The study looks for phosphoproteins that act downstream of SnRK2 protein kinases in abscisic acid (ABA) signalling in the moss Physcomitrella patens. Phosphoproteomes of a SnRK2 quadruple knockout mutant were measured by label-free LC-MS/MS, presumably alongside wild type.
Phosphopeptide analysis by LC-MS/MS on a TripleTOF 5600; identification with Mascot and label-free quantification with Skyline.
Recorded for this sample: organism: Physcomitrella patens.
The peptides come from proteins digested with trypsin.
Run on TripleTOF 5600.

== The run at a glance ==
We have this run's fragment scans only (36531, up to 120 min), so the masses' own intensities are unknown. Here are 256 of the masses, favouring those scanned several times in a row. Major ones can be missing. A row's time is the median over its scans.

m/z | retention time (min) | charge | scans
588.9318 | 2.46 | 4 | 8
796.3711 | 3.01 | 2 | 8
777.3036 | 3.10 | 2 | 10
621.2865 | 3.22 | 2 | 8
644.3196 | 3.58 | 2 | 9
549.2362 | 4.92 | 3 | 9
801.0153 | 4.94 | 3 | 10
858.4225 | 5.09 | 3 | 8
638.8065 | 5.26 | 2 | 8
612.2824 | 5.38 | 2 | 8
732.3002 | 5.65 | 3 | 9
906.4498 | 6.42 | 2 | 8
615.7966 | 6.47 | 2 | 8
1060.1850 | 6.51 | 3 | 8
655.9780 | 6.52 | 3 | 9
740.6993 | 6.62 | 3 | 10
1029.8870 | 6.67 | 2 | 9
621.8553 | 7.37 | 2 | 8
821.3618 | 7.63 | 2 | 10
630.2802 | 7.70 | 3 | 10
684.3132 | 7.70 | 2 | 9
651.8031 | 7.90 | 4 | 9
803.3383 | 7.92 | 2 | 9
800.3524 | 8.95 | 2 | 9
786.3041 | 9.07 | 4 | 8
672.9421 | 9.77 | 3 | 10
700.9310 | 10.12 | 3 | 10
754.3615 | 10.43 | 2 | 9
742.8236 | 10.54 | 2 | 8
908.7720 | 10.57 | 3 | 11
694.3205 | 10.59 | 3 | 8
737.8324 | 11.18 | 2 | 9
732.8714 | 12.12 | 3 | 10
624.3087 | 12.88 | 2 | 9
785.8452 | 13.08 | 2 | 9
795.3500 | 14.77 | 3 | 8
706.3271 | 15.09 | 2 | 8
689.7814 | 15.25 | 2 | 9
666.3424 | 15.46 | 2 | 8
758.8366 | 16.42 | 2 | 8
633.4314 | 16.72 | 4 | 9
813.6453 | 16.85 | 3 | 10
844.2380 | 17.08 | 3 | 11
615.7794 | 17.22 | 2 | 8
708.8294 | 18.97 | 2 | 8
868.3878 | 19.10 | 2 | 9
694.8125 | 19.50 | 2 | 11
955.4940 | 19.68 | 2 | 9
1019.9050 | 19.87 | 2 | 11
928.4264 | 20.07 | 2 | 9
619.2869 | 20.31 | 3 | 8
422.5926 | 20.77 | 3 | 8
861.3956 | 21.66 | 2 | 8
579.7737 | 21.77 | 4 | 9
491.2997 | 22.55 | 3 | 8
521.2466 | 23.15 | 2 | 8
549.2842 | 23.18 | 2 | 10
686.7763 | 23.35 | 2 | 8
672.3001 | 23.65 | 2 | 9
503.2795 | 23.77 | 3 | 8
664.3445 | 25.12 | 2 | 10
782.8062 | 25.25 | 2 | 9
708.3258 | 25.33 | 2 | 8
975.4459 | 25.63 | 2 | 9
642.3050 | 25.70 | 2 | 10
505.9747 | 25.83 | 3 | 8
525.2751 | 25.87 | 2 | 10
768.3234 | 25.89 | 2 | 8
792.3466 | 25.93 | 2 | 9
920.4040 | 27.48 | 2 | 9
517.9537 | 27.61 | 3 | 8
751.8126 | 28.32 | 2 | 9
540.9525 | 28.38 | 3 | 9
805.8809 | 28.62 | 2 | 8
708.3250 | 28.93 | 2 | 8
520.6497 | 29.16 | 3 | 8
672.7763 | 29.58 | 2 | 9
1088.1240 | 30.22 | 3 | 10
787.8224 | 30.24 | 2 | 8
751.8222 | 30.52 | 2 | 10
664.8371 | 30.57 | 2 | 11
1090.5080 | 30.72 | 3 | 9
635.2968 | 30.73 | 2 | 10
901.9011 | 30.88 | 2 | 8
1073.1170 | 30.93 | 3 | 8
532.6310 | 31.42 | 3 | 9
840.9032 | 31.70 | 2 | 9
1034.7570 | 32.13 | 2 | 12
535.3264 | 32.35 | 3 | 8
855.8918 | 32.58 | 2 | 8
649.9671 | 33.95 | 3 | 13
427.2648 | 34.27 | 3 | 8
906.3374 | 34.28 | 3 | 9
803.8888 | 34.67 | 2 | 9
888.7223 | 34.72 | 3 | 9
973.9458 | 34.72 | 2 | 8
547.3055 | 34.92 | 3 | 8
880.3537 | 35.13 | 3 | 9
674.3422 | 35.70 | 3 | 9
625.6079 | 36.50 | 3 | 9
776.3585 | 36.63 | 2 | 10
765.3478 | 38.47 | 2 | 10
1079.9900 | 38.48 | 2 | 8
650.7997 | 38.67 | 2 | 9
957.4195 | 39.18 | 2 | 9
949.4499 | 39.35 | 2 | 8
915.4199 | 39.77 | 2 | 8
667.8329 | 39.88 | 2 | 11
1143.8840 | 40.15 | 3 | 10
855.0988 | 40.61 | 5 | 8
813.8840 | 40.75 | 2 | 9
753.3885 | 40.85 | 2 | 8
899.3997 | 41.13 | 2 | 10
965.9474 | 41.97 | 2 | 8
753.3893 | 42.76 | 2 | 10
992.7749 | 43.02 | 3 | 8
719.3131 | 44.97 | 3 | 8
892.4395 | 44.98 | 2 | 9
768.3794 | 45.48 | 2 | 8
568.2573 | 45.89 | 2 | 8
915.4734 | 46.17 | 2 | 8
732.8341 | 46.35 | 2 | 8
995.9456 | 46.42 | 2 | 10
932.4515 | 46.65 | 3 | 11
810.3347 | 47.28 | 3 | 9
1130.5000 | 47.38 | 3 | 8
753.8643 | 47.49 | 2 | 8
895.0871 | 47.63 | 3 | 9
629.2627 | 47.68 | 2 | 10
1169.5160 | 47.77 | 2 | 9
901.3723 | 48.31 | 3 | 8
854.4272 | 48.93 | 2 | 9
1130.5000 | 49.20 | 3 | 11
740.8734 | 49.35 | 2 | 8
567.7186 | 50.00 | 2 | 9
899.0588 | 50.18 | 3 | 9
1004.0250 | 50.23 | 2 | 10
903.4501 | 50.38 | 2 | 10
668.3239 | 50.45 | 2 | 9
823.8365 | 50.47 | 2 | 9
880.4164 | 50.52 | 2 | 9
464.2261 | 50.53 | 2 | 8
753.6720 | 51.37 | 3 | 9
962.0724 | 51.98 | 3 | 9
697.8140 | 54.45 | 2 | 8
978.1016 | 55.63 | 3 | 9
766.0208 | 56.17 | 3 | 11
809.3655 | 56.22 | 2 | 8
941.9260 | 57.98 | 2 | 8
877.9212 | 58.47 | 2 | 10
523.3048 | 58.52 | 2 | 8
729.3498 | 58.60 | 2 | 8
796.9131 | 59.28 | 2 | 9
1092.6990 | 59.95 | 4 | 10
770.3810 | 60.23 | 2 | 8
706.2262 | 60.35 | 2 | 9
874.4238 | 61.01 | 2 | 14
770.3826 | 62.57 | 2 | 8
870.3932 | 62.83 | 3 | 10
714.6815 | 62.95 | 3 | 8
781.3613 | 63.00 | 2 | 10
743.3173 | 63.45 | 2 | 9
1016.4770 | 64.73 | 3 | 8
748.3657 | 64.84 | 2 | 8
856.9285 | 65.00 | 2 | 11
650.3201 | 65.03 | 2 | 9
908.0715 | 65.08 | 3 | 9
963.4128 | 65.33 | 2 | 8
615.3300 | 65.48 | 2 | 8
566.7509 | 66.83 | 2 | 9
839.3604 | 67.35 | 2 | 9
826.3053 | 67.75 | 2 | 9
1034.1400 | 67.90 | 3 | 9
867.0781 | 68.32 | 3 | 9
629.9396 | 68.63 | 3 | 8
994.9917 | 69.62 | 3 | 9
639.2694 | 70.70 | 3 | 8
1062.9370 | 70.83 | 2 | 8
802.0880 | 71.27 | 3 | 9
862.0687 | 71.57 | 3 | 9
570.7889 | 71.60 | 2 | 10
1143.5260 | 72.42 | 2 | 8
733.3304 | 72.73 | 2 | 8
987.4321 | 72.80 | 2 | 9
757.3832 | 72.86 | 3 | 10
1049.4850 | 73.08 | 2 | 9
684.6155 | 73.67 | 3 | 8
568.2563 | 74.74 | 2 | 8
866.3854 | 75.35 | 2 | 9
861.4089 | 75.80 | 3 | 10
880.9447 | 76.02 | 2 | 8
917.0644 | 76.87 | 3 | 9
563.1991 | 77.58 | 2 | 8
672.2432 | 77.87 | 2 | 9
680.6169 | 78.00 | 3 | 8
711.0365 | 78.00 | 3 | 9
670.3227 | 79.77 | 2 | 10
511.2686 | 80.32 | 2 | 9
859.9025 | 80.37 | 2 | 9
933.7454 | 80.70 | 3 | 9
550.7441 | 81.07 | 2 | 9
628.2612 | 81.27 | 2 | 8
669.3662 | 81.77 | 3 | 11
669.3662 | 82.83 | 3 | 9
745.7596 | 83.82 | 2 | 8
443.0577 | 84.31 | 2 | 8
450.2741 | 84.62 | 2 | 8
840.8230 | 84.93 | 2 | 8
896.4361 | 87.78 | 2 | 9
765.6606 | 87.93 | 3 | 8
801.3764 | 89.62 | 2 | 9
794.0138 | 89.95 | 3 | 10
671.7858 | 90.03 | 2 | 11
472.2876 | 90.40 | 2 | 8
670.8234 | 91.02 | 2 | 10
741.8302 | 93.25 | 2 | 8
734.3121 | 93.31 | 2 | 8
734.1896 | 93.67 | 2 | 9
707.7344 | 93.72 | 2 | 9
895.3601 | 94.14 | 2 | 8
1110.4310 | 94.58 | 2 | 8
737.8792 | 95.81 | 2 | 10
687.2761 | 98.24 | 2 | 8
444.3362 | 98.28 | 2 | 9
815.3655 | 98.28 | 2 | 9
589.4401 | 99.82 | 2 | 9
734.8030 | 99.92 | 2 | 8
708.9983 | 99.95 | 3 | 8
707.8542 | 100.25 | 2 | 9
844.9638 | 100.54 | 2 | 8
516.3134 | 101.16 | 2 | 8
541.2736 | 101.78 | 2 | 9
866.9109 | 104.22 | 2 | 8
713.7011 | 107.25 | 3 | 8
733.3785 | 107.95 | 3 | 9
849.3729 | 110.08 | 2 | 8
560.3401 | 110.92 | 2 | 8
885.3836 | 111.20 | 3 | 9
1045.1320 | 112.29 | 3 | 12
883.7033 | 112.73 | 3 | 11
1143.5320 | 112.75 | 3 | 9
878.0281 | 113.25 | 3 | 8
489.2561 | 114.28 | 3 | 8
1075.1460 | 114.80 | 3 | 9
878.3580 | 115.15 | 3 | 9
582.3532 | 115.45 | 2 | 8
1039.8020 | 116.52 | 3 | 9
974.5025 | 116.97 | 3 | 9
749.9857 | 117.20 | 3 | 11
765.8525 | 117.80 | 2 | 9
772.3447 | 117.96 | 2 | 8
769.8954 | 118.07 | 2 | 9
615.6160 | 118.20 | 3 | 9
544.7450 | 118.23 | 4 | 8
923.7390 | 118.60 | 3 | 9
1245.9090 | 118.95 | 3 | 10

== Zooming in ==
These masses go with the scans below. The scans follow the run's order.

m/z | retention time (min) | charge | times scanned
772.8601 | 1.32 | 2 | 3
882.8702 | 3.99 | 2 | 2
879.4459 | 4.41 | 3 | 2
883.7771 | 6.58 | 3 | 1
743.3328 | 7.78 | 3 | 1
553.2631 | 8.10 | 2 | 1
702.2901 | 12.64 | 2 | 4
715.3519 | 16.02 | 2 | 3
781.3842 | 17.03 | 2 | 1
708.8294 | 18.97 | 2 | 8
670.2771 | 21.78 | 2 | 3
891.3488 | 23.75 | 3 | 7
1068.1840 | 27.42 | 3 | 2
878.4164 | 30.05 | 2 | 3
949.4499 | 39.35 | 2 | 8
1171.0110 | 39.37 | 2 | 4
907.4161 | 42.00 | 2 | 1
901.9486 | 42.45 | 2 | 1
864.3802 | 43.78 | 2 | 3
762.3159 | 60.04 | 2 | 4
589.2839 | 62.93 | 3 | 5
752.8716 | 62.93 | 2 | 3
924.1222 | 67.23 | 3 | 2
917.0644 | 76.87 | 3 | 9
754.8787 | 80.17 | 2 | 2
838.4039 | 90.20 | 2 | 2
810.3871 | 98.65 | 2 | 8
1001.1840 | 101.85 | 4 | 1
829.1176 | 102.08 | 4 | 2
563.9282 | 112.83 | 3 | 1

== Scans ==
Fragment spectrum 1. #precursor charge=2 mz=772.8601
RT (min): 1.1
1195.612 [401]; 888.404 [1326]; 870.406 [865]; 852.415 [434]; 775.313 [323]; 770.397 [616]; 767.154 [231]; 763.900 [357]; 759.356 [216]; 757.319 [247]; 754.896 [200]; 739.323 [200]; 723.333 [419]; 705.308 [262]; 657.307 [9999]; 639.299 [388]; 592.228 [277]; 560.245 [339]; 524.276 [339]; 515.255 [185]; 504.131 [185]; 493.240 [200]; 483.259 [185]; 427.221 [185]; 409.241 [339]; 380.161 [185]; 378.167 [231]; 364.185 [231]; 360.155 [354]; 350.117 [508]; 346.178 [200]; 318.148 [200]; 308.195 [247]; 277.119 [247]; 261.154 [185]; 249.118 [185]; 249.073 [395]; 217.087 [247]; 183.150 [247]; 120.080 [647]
Proposed sequence: FETFSYLPPLTDD
Confidence: high, 99%
Interpreted peaks: immonium F (120.080), y2 (249.073), b2 (277.119), int(LPP) (308.195), int(SYL-H2O) (346.178), y3 (350.117), b3-H2O (360.155), int(SYL) (364.185), b3 (378.167), int(PLTD) (427.221), int(PPLTD) (524.276), y5 (560.245), y6-H2O (639.299), y6 (657.307), b6-H2O (757.319), y7 (770.397), b7-H2O (870.406), b7 (888.404), b10 (1195.612)

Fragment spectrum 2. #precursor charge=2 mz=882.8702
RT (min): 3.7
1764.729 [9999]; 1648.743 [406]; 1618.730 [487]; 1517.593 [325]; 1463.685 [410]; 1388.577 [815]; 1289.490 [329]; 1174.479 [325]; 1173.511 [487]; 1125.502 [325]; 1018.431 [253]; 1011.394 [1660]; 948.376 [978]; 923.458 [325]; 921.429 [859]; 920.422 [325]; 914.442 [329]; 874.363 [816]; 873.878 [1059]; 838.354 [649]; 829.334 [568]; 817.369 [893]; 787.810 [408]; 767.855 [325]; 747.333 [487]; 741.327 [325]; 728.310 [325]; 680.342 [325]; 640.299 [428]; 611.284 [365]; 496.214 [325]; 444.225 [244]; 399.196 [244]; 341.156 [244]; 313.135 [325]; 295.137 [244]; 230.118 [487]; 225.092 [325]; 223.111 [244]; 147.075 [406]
Proposed sequence: GSSVT[Phospho]LHGEPEDVEGTA
Confidence: low, 45%
Also possible: GSS[Phospho]VTLHGEPEDVEGTA, very low, 30%; GS[Phospho]SVTLHGEPEDVEGTA, very low, 15%
Interpreted peaks (top candidate): y3-H2O (230.118), b15(2+) (787.810), y8 (817.369), b16-H2O(2+) (829.334), b16(2+) (838.354), precursor-H2O(2+) (873.878), precursor-NH3(2+) (874.363), b9 (948.376), b11 (1174.479), b12 (1289.490), b13 (1388.577), b14 (1517.593), precursor (1764.729)

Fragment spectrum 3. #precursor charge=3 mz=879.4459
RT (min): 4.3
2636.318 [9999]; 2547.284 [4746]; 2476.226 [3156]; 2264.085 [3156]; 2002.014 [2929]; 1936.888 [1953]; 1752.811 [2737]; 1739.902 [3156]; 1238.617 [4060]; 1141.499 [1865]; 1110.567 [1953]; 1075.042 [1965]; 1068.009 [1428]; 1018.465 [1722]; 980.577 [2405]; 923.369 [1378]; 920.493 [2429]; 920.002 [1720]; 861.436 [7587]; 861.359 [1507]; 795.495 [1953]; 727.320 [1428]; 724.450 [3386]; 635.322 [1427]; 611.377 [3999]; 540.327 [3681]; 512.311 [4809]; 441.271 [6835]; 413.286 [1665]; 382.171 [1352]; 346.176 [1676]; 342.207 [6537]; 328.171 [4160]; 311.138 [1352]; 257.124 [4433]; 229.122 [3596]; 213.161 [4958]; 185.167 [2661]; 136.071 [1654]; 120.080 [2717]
Proposed sequence: LVEVVAIANAVSGNKDEEYFAANAAA
Confidence: high, 98%
Interpreted peaks: immonium F (120.080), a2 (185.167), b2 (213.161), int(ANA) (257.124), int(YF) (311.138), b3 (342.207), y4 (346.176), b4 (441.271), b6 (611.377), y7 (635.322), b7 (724.450), y14-NH3(2+) (727.320), b8 (795.495), b10 (980.577), b20(2+) (1075.042), b21(2+) (1110.567), b24(2+) (1238.617), b19 (2002.014), b24 (2476.226), b25 (2547.284), precursor (2636.318)

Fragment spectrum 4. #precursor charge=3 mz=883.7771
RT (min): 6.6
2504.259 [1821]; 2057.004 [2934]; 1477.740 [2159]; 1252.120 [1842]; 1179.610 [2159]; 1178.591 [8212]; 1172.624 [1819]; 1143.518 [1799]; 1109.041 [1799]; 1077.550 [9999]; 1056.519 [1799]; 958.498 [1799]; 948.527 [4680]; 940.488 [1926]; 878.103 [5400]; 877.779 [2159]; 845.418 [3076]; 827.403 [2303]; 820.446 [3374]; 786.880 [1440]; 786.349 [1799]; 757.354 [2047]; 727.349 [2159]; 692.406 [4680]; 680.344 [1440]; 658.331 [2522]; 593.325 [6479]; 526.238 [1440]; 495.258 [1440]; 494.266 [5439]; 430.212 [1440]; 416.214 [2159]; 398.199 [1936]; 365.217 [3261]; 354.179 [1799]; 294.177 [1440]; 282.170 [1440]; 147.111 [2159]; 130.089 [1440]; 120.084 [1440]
Proposed sequence: LSGGTPANFLDVGGNATEQQVVEAFK
Confidence: high, 99%
Interpreted peaks: y1-NH3 (130.089), y1 (147.111), y2 (294.177), y3 (365.217), b5-H2O (398.199), b5 (416.214), y4 (494.266), b6-H2O (495.258), y5 (593.325), b8-H2O (680.344), y6 (692.406), y7 (820.446), b9-H2O (827.403), b9 (845.418), precursor-H2O(3+) (877.779), precursor-NH3(3+) (878.103), b10-H2O (940.488), y8 (948.527), b10 (958.498), b11-NH3 (1056.519), y9 (1077.550), y21-NH3(2+) (1109.041), y10 (1178.591), y14 (1477.740), b21 (2057.004)

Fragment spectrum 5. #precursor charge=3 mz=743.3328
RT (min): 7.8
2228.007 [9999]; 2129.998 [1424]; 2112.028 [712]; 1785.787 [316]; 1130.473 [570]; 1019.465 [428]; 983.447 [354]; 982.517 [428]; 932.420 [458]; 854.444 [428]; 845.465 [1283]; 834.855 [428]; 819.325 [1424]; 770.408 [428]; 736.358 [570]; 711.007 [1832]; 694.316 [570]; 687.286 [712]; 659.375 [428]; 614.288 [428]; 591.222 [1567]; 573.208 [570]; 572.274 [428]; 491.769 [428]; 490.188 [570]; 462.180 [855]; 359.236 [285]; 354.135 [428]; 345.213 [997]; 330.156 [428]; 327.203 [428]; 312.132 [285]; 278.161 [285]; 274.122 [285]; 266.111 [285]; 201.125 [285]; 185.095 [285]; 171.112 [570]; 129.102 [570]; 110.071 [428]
Proposed sequence: [Gln->pyro-Glu]-QDGS[Phospho]HTVEISEHSVVSQPTK
Confidence: low, 60%
Also possible: [Gln->pyro-Glu]-QDGSHT[Phospho]VEISEHSVVSQPTK, very low, 25%
Interpreted peaks (top candidate): immonium H (110.071), y1-H2O (129.102), y3-H2O (327.203), y3 (345.213), y9(2+) (491.769), b6-H3PO4 (591.222), y6 (659.375), y14(2+) (770.408), b8-H3PO4 (819.325), b15(2+) (834.855), y8 (845.465), b9-H3PO4 (932.420), y9 (982.517), b17-H3PO4 (1785.787)

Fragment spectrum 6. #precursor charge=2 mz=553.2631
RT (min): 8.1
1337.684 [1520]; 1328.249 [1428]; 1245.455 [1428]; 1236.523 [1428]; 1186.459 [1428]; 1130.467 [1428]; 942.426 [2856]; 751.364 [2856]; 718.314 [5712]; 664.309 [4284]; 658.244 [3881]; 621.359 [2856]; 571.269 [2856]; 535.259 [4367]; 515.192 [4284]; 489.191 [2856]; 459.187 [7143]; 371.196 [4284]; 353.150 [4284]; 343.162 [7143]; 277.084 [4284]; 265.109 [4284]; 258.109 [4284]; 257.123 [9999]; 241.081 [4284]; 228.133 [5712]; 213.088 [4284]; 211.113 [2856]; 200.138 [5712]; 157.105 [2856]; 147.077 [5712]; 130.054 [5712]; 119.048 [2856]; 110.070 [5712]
Proposed sequence: NLDVEM[Oxidation]IQQ
Confidence: high, 99%
Interpreted peaks: y1 (147.077), a2 (200.138), b2-NH3 (211.113), b2 (228.133), y2-NH3 (258.109), b3 (343.162), y3-NH3 (371.196), y4 (535.259), b5 (571.269), y5 (664.309), b6 (718.314), b8-NH3 (942.426)

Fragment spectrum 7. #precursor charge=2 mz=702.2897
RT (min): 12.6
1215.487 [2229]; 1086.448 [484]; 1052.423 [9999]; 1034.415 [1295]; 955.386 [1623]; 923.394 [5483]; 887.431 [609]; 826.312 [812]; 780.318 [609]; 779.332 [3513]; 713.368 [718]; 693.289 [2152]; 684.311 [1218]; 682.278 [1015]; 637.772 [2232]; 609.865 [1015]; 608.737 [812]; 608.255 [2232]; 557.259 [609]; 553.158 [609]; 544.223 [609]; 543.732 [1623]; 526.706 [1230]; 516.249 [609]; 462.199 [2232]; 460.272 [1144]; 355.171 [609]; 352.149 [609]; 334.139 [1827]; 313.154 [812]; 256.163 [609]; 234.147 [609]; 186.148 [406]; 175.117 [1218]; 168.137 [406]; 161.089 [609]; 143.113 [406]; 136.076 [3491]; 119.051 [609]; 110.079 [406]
Proposed sequence: TSYPSC[Glutathione]WVR
Confidence: fairly high, 85%
Interpreted peaks: immonium Y (136.076), y1 (175.117), b3-H2O (334.139), b3 (352.149), y3 (460.272), y7(2+) (608.255), precursor-H2O(2+) (693.289), y5 (955.386), y6-H2O (1034.415), y6 (1052.423), y7 (1215.487)

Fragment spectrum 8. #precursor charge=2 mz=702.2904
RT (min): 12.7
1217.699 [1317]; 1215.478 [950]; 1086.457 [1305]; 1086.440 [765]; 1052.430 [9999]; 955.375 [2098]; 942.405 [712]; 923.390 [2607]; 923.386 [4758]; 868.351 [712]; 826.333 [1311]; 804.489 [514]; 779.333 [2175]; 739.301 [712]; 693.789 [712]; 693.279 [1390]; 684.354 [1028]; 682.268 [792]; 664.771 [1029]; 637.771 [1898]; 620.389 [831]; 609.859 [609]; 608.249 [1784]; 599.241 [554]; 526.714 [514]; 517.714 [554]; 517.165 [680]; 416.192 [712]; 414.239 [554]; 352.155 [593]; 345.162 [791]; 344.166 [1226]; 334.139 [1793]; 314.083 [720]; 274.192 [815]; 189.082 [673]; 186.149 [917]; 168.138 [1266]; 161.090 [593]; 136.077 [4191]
Same precursor as scan 7 and at about the same time. The peaks in common include that scan's b3, y5, y6, y7 and y7(2+).
Proposed sequence: TSYPSC[Glutathione]WVR
Confidence: fairly high, 85%
Interpreted peaks: immonium Y (136.077), a2 (161.090), y2 (274.192), b3-H2O (334.139), b3 (352.155), y6-H2O(2+) (517.714), y6(2+) (526.714), y7-H2O(2+) (599.241), y7(2+) (608.249), precursor-H2O(2+) (693.279), precursor-NH3(2+) (693.789), y4 (868.351), y5 (955.375), y6 (1052.430), y7 (1215.478)

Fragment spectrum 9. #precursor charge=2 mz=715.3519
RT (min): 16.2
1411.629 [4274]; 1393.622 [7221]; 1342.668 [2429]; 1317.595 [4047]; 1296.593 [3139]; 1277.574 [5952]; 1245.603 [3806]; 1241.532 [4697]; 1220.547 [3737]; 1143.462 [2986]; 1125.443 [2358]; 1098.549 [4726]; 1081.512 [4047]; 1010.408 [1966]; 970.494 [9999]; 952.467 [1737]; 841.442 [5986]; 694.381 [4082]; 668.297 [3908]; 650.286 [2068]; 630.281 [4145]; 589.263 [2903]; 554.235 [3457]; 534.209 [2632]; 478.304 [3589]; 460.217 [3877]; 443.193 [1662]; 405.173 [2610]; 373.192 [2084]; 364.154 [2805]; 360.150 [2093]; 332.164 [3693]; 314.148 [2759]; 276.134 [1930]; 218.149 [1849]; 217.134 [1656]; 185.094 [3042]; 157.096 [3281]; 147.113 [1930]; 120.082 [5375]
Proposed sequence: SPFQEFTDFLAK
Confidence: high, 99%
Interpreted peaks: immonium F (120.082), y1 (147.113), a2 (157.096), b2 (185.094), y2 (218.149), int(FQ) (276.134), b3-H2O (314.148), b3 (332.164), b4-NH3 (443.193), b4 (460.217), y4 (478.304), b5 (589.263), y6 (694.381), y7 (841.442), y8-H2O (952.467), y8 (970.494), y9-NH3 (1081.512), y9 (1098.549), y10 (1245.603), y11 (1342.668)

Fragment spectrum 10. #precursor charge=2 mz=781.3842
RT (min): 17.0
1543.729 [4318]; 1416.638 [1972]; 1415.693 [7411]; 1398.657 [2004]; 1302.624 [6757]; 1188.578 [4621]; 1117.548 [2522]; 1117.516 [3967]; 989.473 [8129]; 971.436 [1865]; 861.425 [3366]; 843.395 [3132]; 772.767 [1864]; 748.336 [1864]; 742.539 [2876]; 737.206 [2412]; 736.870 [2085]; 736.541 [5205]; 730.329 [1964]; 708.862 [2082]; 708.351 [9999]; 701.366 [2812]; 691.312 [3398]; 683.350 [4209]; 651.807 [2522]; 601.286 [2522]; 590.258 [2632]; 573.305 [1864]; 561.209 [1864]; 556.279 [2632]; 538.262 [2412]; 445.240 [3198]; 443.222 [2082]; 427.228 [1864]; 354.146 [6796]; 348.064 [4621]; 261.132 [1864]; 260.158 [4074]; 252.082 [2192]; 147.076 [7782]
Proposed sequence: AGISNM[Oxidation]TGLQGAANIQ
Confidence: high, 99%
Interpreted peaks: y1 (147.076), y2 (260.158), y4-H2O (427.228), b5 (443.222), y4 (445.240), y6-NH3 (556.279), y6 (573.305), b6 (590.258), b7 (691.312), y7 (701.366), b8-H2O (730.329), b8 (748.336), b9-H2O (843.395), b9 (861.425), b10 (989.473), b12 (1117.516), b13 (1188.578), b14 (1302.624), b15-NH3 (1398.657), b15 (1415.693)

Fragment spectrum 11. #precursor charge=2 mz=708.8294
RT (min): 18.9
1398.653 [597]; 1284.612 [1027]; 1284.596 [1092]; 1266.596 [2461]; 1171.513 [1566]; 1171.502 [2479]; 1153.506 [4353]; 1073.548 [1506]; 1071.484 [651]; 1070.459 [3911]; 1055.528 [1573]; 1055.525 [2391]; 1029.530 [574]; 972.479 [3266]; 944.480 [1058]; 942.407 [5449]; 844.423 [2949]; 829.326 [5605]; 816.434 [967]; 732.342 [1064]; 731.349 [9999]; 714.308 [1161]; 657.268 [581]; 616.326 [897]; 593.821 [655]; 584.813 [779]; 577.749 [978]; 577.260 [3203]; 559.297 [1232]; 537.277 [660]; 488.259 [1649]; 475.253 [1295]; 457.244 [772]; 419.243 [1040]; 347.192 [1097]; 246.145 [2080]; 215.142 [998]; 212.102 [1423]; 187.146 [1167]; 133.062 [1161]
Proposed sequence: RVYS[Phospho]AGDIQTLN
Confidence: high, 99%
Interpreted peaks: y1 (133.062), y2 (246.145), y3 (347.192), b3 (419.243), y4-H2O (457.244), y4 (475.253), b4-H3PO4 (488.259), b10-H3PO4(2+) (537.277), b5-H3PO4 (559.297), b10-H2O(2+) (577.260), b10-NH3(2+) (577.749), b11-H3PO4(2+) (593.821), b6-H3PO4 (616.326), b5 (657.268), b6 (714.308), b7-H3PO4 (731.349), b7 (829.326), b8-H3PO4 (844.423), b8 (942.407), b9-H3PO4 (972.479), b9 (1070.459), b10-H3PO4 (1073.548), b10-H2O (1153.506), b10 (1171.513), b11-H2O (1266.596), b11 (1284.596)

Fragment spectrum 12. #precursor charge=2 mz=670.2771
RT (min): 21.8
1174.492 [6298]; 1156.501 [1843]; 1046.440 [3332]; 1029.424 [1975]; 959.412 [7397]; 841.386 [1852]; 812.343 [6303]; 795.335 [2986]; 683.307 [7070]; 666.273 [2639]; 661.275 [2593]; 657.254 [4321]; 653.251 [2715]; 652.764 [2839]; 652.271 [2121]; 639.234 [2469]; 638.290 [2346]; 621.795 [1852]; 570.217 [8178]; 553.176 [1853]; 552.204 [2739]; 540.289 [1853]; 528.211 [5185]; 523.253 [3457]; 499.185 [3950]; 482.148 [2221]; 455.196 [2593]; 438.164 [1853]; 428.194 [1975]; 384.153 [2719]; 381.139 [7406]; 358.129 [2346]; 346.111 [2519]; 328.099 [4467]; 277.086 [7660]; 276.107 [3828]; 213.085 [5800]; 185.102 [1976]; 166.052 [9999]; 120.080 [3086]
Proposed sequence: DPDGNALEFSQM[Oxidation]
Confidence: high, 99%
Interpreted peaks: immonium F (120.080), y1 (166.052), b2 (213.085), y2-NH3 (277.086), y3 (381.139), int(PDGN) (384.153), b5-NH3 (482.148), b5 (499.185), y4 (528.211), b6-H2O (552.204), b6 (570.217), y5-H2O (639.234), y5 (657.254), precursor-H2O(2+) (661.275), b7-NH3 (666.273), b7 (683.307), b8 (812.343), y7 (841.386), b9 (959.412), b10-NH3 (1029.424), b10 (1046.440), b11-H2O (1156.501), b11 (1174.492)

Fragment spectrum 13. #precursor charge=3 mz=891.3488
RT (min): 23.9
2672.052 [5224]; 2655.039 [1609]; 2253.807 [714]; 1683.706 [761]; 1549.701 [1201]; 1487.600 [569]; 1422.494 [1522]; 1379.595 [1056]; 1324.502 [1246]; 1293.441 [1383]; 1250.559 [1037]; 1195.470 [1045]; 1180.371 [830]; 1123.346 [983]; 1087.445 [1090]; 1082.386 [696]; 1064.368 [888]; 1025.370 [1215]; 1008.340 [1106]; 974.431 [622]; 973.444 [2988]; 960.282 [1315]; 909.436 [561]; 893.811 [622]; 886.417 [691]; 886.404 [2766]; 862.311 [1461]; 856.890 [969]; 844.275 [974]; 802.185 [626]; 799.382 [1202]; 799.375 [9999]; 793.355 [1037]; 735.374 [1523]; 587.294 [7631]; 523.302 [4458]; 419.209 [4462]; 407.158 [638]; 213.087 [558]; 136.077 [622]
Proposed sequence: S[Phospho]GSNM[Oxidation]NDSAYGLEYNSSPDPAPM[Oxidation]R
Confidence: low, 55%
Also possible: SGS[Phospho]NM[Oxidation]NDSAYGLEYNSSPDPAPM[Oxidation]R, very low, 25%; SGSNM[Oxidation]NDS[Phospho]AYGLEYNSSPDPAPM[Oxidation]R, very low, 10%
Interpreted peaks (top candidate): immonium Y (136.077), int(PD) (213.087), int(EYN) (407.158), y3 (419.209), y5-CH4SO (523.302), y5 (587.294), y7 (799.375), y15(2+) (856.890), b9-H3PO4 (862.311), y8 (886.404), b9 (960.282), y9 (973.444), b10-H3PO4 (1025.370), b11-H3PO4 (1082.386), b10 (1123.346), b11 (1180.371), b12-H3PO4 (1195.470), y11 (1250.559), b12 (1293.441), b13-H3PO4 (1324.502), y12 (1379.595), b13 (1422.494), b14-H3PO4 (1487.600), y14 (1549.701), b21 (2253.807), precursor (2672.052)

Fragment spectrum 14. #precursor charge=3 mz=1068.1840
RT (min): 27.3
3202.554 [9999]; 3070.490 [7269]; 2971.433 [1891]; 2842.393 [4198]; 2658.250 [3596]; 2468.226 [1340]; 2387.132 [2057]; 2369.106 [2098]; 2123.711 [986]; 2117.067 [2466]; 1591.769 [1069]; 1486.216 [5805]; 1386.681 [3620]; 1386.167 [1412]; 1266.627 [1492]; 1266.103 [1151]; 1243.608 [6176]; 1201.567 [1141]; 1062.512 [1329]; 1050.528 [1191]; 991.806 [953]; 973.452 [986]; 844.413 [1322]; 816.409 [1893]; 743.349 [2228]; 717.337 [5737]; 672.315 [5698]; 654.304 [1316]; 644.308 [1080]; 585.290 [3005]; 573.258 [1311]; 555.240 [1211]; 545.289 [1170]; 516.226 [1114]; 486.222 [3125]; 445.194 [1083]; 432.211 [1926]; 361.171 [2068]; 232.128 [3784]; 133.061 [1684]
Proposed sequence: SLEDAGVATEEVNYINAHATSTLVGDLAEVN
Confidence: high, 99%
Interpreted peaks: y1 (133.061), y2 (232.128), y3 (361.171), y4 (432.211), b4 (445.194), b5 (516.226), y5 (545.289), b6-H2O (555.240), b6 (573.258), b7-H2O (654.304), b7 (672.315), y7 (717.337), b8 (743.349), y8 (816.409), b9 (844.413), b10 (973.452), precursor-NH3(3+) (1062.512), b12 (1201.567), b24(2+) (1243.608), y24(2+) (1266.103), b27(2+) (1386.167), b29(2+) (1486.216), b15 (1591.769), b23-H2O (2369.106), b23 (2387.132), b24-H2O (2468.226), b26 (2658.250), b28 (2842.393), b29 (2971.433), b30 (3070.490), precursor (3202.554)

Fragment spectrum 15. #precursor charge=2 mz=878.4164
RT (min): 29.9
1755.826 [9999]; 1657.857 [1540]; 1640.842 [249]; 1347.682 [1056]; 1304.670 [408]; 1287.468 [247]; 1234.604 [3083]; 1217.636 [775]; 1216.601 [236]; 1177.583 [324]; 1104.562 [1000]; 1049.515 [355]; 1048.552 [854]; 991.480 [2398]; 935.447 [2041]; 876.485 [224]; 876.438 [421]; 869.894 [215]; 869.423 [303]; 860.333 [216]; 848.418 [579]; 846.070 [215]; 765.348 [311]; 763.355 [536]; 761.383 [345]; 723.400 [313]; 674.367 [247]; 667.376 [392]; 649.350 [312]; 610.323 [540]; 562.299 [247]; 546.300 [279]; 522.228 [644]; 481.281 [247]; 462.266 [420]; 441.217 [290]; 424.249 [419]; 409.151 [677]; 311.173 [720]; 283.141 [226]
Proposed sequence: S[Phospho]IQIGEISSSQGGSVAR
Confidence: high, 99%
Interpreted peaks: b3-H3PO4 (311.173), b3 (409.151), b4-H3PO4 (424.249), b5-H3PO4 (481.281), b4 (522.228), y6 (546.300), b6-H3PO4 (610.323), y7 (674.367), b7-H3PO4 (723.400), y8 (761.383), y9 (848.418), precursor-H2O(2+) (869.423), precursor-NH3(2+) (869.894), y10 (935.447), y11 (1048.552), y12 (1177.583), y13-H2O (1216.601), y13 (1234.604), y14 (1347.682), precursor (1755.826)

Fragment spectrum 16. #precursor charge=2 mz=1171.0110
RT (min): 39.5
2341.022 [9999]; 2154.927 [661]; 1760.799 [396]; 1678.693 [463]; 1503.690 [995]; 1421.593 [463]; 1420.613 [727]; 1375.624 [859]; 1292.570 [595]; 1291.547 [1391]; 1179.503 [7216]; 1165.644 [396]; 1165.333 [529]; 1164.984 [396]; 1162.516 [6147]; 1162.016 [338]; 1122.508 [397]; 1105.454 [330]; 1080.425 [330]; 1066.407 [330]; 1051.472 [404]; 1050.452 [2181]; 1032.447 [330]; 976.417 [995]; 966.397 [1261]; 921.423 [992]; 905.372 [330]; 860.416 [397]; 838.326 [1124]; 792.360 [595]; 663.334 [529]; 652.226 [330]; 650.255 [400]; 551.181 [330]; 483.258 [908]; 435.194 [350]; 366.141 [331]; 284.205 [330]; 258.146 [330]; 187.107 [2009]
Proposed sequence: AVISEYEEEEPVQTSS[Phospho]PQAPA
Confidence: fairly high, 95%
Interpreted peaks: y2 (187.107), y3 (258.146), y5 (483.258), y6 (650.255), b6 (663.334), y8 (838.326), b8 (921.423), y9 (966.397), b9-H2O (1032.447), b9 (1050.452), precursor-H2O(2+) (1162.016), y11 (1162.516), b10 (1179.503), y12 (1291.547), b12 (1375.624), y13 (1420.613), b13 (1503.690), y15 (1678.693), b16-H3PO4 (1760.799), b19 (2154.927), precursor (2341.022)

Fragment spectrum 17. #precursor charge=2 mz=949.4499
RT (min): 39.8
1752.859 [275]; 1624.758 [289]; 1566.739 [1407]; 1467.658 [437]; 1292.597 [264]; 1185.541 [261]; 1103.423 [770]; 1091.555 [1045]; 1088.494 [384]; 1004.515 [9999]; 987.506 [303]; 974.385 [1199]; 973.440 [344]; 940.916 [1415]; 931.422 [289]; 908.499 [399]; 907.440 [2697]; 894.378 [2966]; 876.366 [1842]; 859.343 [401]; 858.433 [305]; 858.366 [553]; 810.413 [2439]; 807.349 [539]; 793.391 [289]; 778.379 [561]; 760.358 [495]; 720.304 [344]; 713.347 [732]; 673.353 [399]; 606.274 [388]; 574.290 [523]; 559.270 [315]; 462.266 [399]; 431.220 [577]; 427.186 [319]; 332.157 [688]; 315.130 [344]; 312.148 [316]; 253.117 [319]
Proposed sequence: DLTFENSSPPPPGGAVGQQ
Confidence: fairly high, 90%
Interpreted peaks: y3-NH3 (315.130), y3 (332.157), y4 (431.220), b5 (606.274), y8 (713.347), y9-NH3 (793.391), b7 (807.349), y9 (810.413), b8-H2O (876.366), b8 (894.378), b9-H2O (973.440), y11-NH3 (987.506), y11 (1004.515), b10 (1088.494), y12 (1091.555), b11 (1185.541), y14 (1292.597), b15 (1467.658), b16 (1566.739)

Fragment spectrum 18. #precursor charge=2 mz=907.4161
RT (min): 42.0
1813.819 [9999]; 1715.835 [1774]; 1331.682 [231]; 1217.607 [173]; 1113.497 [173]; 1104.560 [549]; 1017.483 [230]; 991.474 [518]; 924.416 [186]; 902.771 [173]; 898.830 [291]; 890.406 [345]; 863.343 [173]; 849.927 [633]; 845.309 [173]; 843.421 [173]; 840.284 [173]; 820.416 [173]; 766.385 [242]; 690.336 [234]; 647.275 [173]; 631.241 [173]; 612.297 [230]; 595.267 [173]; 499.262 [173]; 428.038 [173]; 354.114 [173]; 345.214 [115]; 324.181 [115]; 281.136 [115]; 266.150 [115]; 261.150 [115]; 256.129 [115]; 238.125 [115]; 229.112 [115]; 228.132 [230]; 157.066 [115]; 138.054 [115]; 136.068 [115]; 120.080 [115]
Proposed sequence: S[Phospho]SVENLLTAEEREEK
Confidence: medium, 70%
Also possible: SS[Phospho]VENLLTAEEREEK, very low, 20%
Interpreted peaks (top candidate): b3-H3PO4 (256.129), b6-H3PO4 (612.297), y5 (690.336), y7 (890.406), b8 (924.416), y8 (991.474), y9 (1104.560), y11 (1331.682), precursor (1813.819)

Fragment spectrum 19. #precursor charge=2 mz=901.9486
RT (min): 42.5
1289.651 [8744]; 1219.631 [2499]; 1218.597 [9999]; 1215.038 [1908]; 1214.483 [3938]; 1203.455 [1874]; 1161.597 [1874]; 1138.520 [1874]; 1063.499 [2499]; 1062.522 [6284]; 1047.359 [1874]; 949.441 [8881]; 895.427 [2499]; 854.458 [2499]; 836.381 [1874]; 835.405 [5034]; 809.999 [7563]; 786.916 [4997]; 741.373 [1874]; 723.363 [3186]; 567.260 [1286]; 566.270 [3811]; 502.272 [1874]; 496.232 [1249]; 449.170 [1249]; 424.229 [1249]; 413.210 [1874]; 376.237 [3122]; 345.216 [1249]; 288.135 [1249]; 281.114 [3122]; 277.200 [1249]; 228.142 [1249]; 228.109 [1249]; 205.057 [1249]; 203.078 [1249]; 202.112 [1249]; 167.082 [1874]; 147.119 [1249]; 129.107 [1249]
Proposed sequence: ETPSVAGVINPGSDGFQK
Confidence: fairly high, 90%
Interpreted peaks: b5-H2O (496.232), b8-H2O (723.363), b8 (741.373), y16(2+) (786.916), y8 (835.405), b9 (854.458), y9 (949.441), y10 (1062.522), y11 (1161.597), y12 (1218.597), y13 (1289.651)

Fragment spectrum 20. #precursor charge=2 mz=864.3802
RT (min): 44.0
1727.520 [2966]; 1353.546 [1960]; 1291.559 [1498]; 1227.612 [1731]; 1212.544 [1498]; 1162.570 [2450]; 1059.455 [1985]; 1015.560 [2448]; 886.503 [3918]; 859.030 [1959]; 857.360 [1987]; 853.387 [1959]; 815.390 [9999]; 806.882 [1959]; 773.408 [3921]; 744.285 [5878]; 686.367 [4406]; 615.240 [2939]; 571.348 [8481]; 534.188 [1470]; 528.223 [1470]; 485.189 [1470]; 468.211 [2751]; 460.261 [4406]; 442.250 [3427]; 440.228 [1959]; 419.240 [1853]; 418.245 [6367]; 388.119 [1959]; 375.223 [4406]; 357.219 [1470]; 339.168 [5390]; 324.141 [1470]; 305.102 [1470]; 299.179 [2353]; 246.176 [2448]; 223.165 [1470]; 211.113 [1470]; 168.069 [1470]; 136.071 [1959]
Proposed sequence: [Acetyl]-S[Phospho]VQEM[Oxidation]ELSDPVEVK
Confidence: high, 99%
Interpreted peaks: b3-H3PO4 (339.168), y3-H2O (357.219), y3 (375.223), b4-H3PO4 (468.211), int(QEM[Oxidation]E) (534.188), y5 (571.348), b5-H3PO4 (615.240), y6 (686.367), b6-H3PO4 (744.285), y7 (773.408), precursor-H3PO4(2+) (815.390), b7-H3PO4 (857.360), y8 (886.503), y10 (1162.570), y11-CH4SO (1227.612), b11 (1353.546)

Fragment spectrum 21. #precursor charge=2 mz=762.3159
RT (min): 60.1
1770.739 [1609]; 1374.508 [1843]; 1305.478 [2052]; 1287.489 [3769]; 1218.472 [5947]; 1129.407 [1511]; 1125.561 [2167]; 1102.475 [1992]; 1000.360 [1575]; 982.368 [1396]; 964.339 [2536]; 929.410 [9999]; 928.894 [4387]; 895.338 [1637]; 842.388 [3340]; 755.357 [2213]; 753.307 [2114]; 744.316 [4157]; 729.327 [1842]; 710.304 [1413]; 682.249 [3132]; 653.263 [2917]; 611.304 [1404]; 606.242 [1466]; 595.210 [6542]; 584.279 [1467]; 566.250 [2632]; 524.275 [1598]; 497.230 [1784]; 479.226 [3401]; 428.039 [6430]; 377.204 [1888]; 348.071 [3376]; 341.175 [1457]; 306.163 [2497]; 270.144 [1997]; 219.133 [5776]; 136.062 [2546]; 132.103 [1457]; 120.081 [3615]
Proposed sequence: SGSS[Phospho]PVSSGSSFASSL
Confidence: medium, 75%
Also possible: SGS[Phospho]SPVSSGSSFASSL, very low, 15%; S[Phospho]GSSPVSSGSSFASSL, very low, 5%
Interpreted peaks (top candidate): immonium F (120.081), y1 (132.103), y2 (219.133), y3 (306.163), y4 (377.204), b6-H3PO4 (497.230), y5 (524.275), b6 (595.210), y6 (611.304), b7 (682.249), precursor-H2O(2+) (753.307), y8 (755.357), y9 (842.388), y10 (929.410), b11-H2O (982.368), b11 (1000.360), y12 (1125.561), b12-H2O (1129.407), b13 (1218.472), b14-H2O (1287.489), b14 (1305.478), b15-H2O (1374.508)

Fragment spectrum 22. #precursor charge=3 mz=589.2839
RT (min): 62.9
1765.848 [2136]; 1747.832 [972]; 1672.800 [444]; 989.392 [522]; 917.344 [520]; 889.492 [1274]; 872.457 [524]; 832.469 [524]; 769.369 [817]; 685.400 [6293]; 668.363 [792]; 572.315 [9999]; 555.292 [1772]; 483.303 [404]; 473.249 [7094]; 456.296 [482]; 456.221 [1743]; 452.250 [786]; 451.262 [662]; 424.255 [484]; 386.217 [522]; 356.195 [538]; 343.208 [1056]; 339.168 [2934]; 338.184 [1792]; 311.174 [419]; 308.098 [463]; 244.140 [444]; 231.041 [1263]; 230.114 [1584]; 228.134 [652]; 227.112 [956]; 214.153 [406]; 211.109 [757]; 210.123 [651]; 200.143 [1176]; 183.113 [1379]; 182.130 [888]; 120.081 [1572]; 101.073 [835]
Proposed sequence: QVQIC[Glutathione]GFLVSRPN
Confidence: fairly high, 90%
Interpreted peaks: immonium F (120.081), a2 (200.143), b2-H2O (210.123), b2-NH3 (211.109), b2 (228.134), y2 (230.114), int(SR) (244.140), b3-H2O (338.184), b3-NH3 (339.168), y6(2+) (343.208), b3 (356.195), y3 (386.217), b4-H2O (451.262), b4-NH3 (452.250), y4-NH3 (456.221), int(LVSR) (456.296), y4 (473.249), y5-NH3 (555.292), y5 (572.315), y6 (685.400), y7 (832.469), y8-NH3 (872.457), y8 (889.492), b6-NH3 (917.344), precursor (1765.848)

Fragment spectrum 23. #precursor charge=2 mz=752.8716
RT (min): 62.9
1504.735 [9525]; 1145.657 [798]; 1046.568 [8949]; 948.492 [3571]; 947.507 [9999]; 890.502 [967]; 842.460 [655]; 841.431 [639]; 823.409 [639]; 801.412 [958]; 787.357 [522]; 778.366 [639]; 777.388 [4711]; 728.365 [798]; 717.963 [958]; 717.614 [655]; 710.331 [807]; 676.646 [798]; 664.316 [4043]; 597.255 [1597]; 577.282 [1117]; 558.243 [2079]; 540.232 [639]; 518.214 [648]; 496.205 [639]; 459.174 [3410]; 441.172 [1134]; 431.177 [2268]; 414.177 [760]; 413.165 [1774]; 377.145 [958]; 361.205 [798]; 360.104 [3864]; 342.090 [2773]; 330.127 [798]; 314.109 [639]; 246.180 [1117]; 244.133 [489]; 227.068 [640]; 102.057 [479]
Proposed sequence: EDDVVGLLSTDDVK
Confidence: high, 99%
Interpreted peaks: b2-H2O (227.068), y2 (246.180), int(DDV) (330.127), b3-H2O (342.090), b3 (360.104), y3 (361.205), a4 (431.177), b4 (459.174), b5-H2O (540.232), b5 (558.243), y5 (577.282), b6-H2O (597.255), y6 (664.316), b7-H2O (710.331), y7 (777.388), b8-H2O (823.409), b8 (841.431), y9 (947.507), y10 (1046.568), y11 (1145.657), precursor (1504.735)

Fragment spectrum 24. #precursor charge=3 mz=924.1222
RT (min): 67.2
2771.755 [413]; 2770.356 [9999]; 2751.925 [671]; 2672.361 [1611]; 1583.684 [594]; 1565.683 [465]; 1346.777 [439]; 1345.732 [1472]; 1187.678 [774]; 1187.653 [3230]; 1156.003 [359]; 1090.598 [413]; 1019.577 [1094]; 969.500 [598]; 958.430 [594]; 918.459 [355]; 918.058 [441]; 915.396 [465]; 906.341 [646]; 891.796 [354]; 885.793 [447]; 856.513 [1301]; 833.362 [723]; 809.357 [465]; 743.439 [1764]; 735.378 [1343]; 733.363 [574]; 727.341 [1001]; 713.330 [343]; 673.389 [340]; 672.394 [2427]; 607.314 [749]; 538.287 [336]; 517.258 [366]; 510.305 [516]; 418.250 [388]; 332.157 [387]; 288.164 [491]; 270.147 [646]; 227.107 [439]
Proposed sequence: S[Phospho]SLLHSQPKS[Phospho]TVGTPAYIAPEVLSK
Confidence: very low, 35%
Also possible: SS[Phospho]LLHSQPKS[Phospho]TVGTPAYIAPEVLSK, very low, 20%; S[Phospho]SLLHSQPKST[Phospho]VGTPAYIAPEVLSK, very low, 10%; SSLLHS[Phospho]QPKS[Phospho]TVGTPAYIAPEVLSK, very low, 10%
Interpreted peaks (top candidate): b3-H3PO4 (270.147), b6-H3PO4 (607.314), y6 (672.394), b7-H3PO4 (735.378), y7 (743.439), b7 (833.362), y8 (856.513), precursor-NH3(3+) (918.459), y18(2+) (969.500), y9 (1019.577), y10 (1090.598), y11 (1187.678), y13 (1345.732), b14-H2O (1565.683), b14 (1583.684), precursor (2770.356)

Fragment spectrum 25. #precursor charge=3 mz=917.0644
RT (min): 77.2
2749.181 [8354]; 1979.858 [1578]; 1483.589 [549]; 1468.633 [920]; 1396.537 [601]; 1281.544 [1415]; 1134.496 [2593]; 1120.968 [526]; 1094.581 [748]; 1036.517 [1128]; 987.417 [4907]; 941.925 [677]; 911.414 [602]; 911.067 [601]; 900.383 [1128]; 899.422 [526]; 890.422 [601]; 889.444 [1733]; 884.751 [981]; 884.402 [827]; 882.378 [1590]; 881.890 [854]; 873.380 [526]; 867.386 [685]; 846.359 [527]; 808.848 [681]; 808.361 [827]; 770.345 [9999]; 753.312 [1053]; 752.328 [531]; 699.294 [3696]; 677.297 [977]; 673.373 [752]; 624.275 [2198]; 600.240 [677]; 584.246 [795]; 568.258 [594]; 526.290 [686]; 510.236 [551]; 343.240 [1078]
Proposed sequence: NSSSSHVAPPSTNSDFFSEFGGS[Phospho]PVK
Confidence: high, 99%
Interpreted peaks: y3 (343.240), y4 (510.236), y6-H3PO4 (526.290), b12-NH3(2+) (568.258), b6 (600.240), y6 (624.275), y7-H3PO4 (673.373), b14(2+) (677.297), b7 (699.294), b8-H2O (752.328), b8-NH3 (753.312), b8 (770.345), b16(2+) (808.361), b9 (867.386), b17-NH3(2+) (873.380), b17(2+) (881.890), y8-H2O (882.378), precursor-H3PO4(3+) (884.402), y9-H3PO4 (889.444), y8 (900.383), precursor-H2O(3+) (911.067), y9 (987.417), y10-H3PO4 (1036.517), y10 (1134.496), y11 (1281.544), b15 (1468.633), y13 (1483.589), y18 (1979.858), precursor (2749.181)

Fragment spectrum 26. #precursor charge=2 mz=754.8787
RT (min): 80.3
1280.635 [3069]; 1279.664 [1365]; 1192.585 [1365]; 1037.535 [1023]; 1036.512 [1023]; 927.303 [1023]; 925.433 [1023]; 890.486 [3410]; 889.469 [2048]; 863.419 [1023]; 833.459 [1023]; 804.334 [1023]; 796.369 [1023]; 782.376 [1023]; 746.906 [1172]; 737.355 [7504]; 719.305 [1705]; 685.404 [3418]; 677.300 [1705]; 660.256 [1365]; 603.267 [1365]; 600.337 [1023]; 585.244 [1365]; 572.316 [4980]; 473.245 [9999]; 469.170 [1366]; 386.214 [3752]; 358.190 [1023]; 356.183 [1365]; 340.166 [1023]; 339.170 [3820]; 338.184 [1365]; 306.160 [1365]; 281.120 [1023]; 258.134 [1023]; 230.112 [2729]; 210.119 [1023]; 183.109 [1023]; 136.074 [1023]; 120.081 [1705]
Compared with scan 22, the neutral mass is about 257.09 Da lighter. Recurring here: scan 22's y2, y3, y4, y5 and y6.
Proposed sequence: QVQIC[Trioxidation]GFLVSRPN
Confidence: fairly high, 85%
Interpreted peaks: immonium F (120.081), y2 (230.112), b3-H2O (338.184), b3-NH3 (339.170), y3 (386.214), y4 (473.245), y5 (572.316), b6-NH3 (660.256), b6 (677.300), y6 (685.404), b9 (1036.512), b11 (1279.664)

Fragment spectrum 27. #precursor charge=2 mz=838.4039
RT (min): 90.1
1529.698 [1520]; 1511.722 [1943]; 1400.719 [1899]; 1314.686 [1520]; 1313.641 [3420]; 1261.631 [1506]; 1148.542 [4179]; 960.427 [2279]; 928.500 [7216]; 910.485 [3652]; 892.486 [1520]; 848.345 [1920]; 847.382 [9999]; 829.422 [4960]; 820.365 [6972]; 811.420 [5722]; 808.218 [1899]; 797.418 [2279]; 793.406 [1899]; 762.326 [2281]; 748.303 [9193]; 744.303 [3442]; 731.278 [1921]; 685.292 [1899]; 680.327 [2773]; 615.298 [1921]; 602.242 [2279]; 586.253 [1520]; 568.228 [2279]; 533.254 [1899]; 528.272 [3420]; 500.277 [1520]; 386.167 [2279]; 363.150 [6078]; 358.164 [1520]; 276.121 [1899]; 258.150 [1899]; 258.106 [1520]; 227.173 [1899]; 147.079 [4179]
Proposed sequence: DGIELSTIVGNDVSEQ
Confidence: high, 99%
Interpreted peaks: y1 (147.079), y2-H2O (258.106), a3 (258.150), y2 (276.121), y3 (363.150), int(VGND) (386.167), b5 (528.272), b6 (615.298), y7-NH3 (731.278), y7 (748.303), b8-H2O (811.420), b8 (829.422), y8 (847.382), b9-H2O (910.485), b9 (928.500), y11 (1148.542), y12 (1261.631), b13 (1313.641), b15-H2O (1511.722)

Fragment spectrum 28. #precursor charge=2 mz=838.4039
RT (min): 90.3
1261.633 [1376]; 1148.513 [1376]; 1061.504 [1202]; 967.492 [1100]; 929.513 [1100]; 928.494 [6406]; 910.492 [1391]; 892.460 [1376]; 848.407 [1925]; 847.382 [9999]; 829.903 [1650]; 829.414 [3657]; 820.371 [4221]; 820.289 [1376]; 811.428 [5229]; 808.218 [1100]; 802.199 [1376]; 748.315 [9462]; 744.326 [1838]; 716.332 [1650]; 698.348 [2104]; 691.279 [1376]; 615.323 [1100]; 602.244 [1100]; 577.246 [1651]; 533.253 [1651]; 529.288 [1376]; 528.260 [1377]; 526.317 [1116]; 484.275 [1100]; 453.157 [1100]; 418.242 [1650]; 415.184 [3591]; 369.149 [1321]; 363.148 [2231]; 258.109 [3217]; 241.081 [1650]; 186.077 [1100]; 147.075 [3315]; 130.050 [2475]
Same precursor as scan 27 and at about the same time. Shared peaks include scan 27's b5, b8, b9, y1, y3, y7, y8 and y12.
Proposed sequence: DGIELSTIVGNDVSEQ
Confidence: high, 99%
Interpreted peaks: y1-NH3 (130.050), y1 (147.075), y2-H2O (258.109), y3 (363.148), b4 (415.184), b5 (528.260), y5 (577.246), y6 (691.279), b7-H2O (698.348), b7 (716.332), y7 (748.315), b8-H2O (811.428), b8 (829.414), precursor-NH3(2+) (829.903), y8 (847.382), b9-H2O (910.492), b9 (928.494), b10-H2O (967.492), y10 (1061.504), y11 (1148.513), y12 (1261.633)

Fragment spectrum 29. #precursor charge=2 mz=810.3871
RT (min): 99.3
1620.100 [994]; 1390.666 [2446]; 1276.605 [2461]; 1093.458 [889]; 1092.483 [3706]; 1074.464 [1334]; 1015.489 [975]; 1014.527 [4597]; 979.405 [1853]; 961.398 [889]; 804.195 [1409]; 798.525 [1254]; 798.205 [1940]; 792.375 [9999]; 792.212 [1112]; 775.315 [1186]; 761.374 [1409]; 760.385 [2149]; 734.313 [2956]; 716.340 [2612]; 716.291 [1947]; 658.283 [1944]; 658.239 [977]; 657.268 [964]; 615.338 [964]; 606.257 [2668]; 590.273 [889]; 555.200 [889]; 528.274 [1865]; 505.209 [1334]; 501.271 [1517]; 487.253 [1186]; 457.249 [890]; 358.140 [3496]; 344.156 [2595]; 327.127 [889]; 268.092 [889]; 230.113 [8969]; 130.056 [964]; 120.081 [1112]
Proposed sequence: NDQFTPEFIAINPN
Confidence: high, 99%
Interpreted peaks: immonium F (120.081), y2 (230.113), y3-NH3 (327.127), y3 (344.156), b3 (358.140), y4 (457.249), int(PEFI) (487.253), b4 (505.209), y5 (528.274), b5 (606.257), b8-H2O (961.398), b8 (979.405), y9 (1014.527), b9 (1092.483), b11 (1276.605), b12 (1390.666)

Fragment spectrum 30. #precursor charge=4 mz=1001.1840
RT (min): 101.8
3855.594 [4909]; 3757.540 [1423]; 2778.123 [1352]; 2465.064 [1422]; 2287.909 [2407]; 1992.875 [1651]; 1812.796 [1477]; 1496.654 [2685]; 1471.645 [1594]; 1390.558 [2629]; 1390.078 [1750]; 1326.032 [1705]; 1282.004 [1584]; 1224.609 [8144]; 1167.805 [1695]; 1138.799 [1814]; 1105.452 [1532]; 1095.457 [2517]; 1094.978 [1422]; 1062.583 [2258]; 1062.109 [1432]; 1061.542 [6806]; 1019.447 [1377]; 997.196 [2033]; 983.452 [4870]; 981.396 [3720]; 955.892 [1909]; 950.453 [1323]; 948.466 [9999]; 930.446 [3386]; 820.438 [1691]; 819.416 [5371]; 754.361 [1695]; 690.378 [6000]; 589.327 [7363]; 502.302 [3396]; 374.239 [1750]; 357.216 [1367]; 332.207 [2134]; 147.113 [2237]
Proposed sequence: FGS[Phospho]GNRDNDEERPDLQNFDFESQYLEETSQQVK
Confidence: fairly high, 90%
Interpreted peaks: y1 (147.113), y3-NH3 (357.216), y3 (374.239), y4 (502.302), y5 (589.327), y6 (690.378), y7 (819.416), y8-H2O (930.446), y8 (948.466), b16(2+) (955.892), y9 (1061.542), b19-H3PO4(2+) (1094.978), y10 (1224.609), b21(2+) (1282.004), y24-NH3(2+) (1471.645), b16-H3PO4 (1812.796), b21-H3PO4 (2465.064), b23 (2778.123), b32 (3855.594)

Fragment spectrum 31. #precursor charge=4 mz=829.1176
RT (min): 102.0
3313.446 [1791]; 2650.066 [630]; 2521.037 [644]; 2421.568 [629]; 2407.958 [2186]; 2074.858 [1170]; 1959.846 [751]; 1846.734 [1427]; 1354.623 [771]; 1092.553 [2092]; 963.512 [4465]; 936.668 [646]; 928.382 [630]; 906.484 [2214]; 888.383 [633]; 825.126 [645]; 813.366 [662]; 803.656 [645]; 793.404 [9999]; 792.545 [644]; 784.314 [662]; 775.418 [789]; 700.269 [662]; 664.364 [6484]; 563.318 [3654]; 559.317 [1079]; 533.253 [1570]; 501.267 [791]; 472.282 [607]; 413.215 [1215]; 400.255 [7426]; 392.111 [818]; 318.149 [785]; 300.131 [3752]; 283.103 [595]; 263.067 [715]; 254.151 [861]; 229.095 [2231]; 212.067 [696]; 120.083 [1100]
Proposed sequence: NNAIVC[Glutathione]NIGHFDNEIDM[Oxidation]EGLETYPGVK
Confidence: medium, 75%
Interpreted peaks: immonium F (120.083), b2-NH3 (212.067), b2 (229.095), int(PGV) (254.151), int(DM[Oxidation]) (263.067), b3-NH3 (283.103), b3 (300.131), int(DM[Oxidation]E) (392.111), y4 (400.255), b4 (413.215), y5 (563.318), y6 (664.364), y7 (793.404), y8 (906.484), y9 (963.512), y10 (1092.553), y12 (1354.623), b14 (1846.734), b15 (1959.846), b16 (2074.858), b19 (2407.958), b20 (2521.037), b21 (2650.066), precursor (3313.446)

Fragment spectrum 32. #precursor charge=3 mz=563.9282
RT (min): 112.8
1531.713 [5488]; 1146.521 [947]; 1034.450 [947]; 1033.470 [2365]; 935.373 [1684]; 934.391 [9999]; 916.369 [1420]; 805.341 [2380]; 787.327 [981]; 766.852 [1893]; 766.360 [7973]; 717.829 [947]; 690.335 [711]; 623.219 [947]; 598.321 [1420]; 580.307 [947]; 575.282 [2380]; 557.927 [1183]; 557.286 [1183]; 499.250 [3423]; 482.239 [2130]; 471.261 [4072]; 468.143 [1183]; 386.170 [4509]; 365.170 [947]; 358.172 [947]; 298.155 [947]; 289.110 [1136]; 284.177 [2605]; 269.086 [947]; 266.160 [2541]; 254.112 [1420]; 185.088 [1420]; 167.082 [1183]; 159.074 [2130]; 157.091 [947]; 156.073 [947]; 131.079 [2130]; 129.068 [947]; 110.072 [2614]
Proposed sequence: GTPSSNLVEDDSGFHK
Confidence: fairly high, 90%
Interpreted peaks: immonium H (110.072), a2 (131.079), b2 (159.074), y2-H2O (266.160), int(PSSN) (386.170), int(PSSNL) (499.250), y5-H2O (557.286), precursor-H2O(3+) (557.927), int(PSSNLV) (598.321), y13(2+) (717.829), y14(2+) (766.360), y7-H2O (787.327), y7 (805.341), y8-H2O (916.369), y8 (934.391), y9 (1033.470), y10 (1146.521), y14 (1531.713)

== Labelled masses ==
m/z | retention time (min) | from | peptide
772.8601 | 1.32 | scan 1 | FETFSYLPPLTDD
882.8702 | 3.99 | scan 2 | GSSVT[Phospho]LHGEPEDVEGTA (site uncertain)
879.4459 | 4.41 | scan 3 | LVEVVAIANAVSGNKDEEYFAANAAA
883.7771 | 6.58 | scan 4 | LSGGTPANFLDVGGNATEQQVVEAFK
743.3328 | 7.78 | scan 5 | [Gln->pyro-Glu]-QDGS[Phospho]HTVEISEHSVVSQPTK (site uncertain)
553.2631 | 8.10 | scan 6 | NLDVEM[Oxidation]IQQ
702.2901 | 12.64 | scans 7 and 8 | TSYPSC[Glutathione]WVR
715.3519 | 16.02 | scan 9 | SPFQEFTDFLAK
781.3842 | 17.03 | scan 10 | AGISNM[Oxidation]TGLQGAANIQ
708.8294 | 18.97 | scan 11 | RVYS[Phospho]AGDIQTLN
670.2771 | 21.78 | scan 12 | DPDGNALEFSQM[Oxidation]
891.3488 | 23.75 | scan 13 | S[Phospho]GSNM[Oxidation]NDSAYGLEYNSSPDPAPM[Oxidation]R (site uncertain)
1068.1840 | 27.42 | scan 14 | SLEDAGVATEEVNYINAHATSTLVGDLAEVN
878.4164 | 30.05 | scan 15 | S[Phospho]IQIGEISSSQGGSVAR
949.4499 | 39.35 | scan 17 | DLTFENSSPPPPGGAVGQQ
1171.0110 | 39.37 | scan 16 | AVISEYEEEEPVQTSS[Phospho]PQAPA
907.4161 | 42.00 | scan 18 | S[Phospho]SVENLLTAEEREEK (site uncertain)
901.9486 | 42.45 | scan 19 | ETPSVAGVINPGSDGFQK
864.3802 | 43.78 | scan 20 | [Acetyl]-S[Phospho]VQEM[Oxidation]ELSDPVEVK
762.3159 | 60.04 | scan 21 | SGSS[Phospho]PVSSGSSFASSL (site uncertain)
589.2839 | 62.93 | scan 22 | QVQIC[Glutathione]GFLVSRPN
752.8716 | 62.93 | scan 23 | EDDVVGLLSTDDVK
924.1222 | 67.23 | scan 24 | S[Phospho]SLLHSQPKS[Phospho]TVGTPAYIAPEVLSK (only a guess)
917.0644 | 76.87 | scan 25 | NSSSSHVAPPSTNSDFFSEFGGS[Phospho]PVK
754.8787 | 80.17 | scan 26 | QVQIC[Trioxidation]GFLVSRPN
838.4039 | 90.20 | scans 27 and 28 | DGIELSTIVGNDVSEQ
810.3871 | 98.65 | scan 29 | NDQFTPEFIAINPN
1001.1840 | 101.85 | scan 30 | FGS[Phospho]GNRDNDEERPDLQNFDFESQYLEETSQQVK
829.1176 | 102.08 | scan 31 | NNAIVC[Glutathione]NIGHFDNEIDM[Oxidation]EGLETYPGVK (uncertain)
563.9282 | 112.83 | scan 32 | GTPSSNLVEDDSGFHK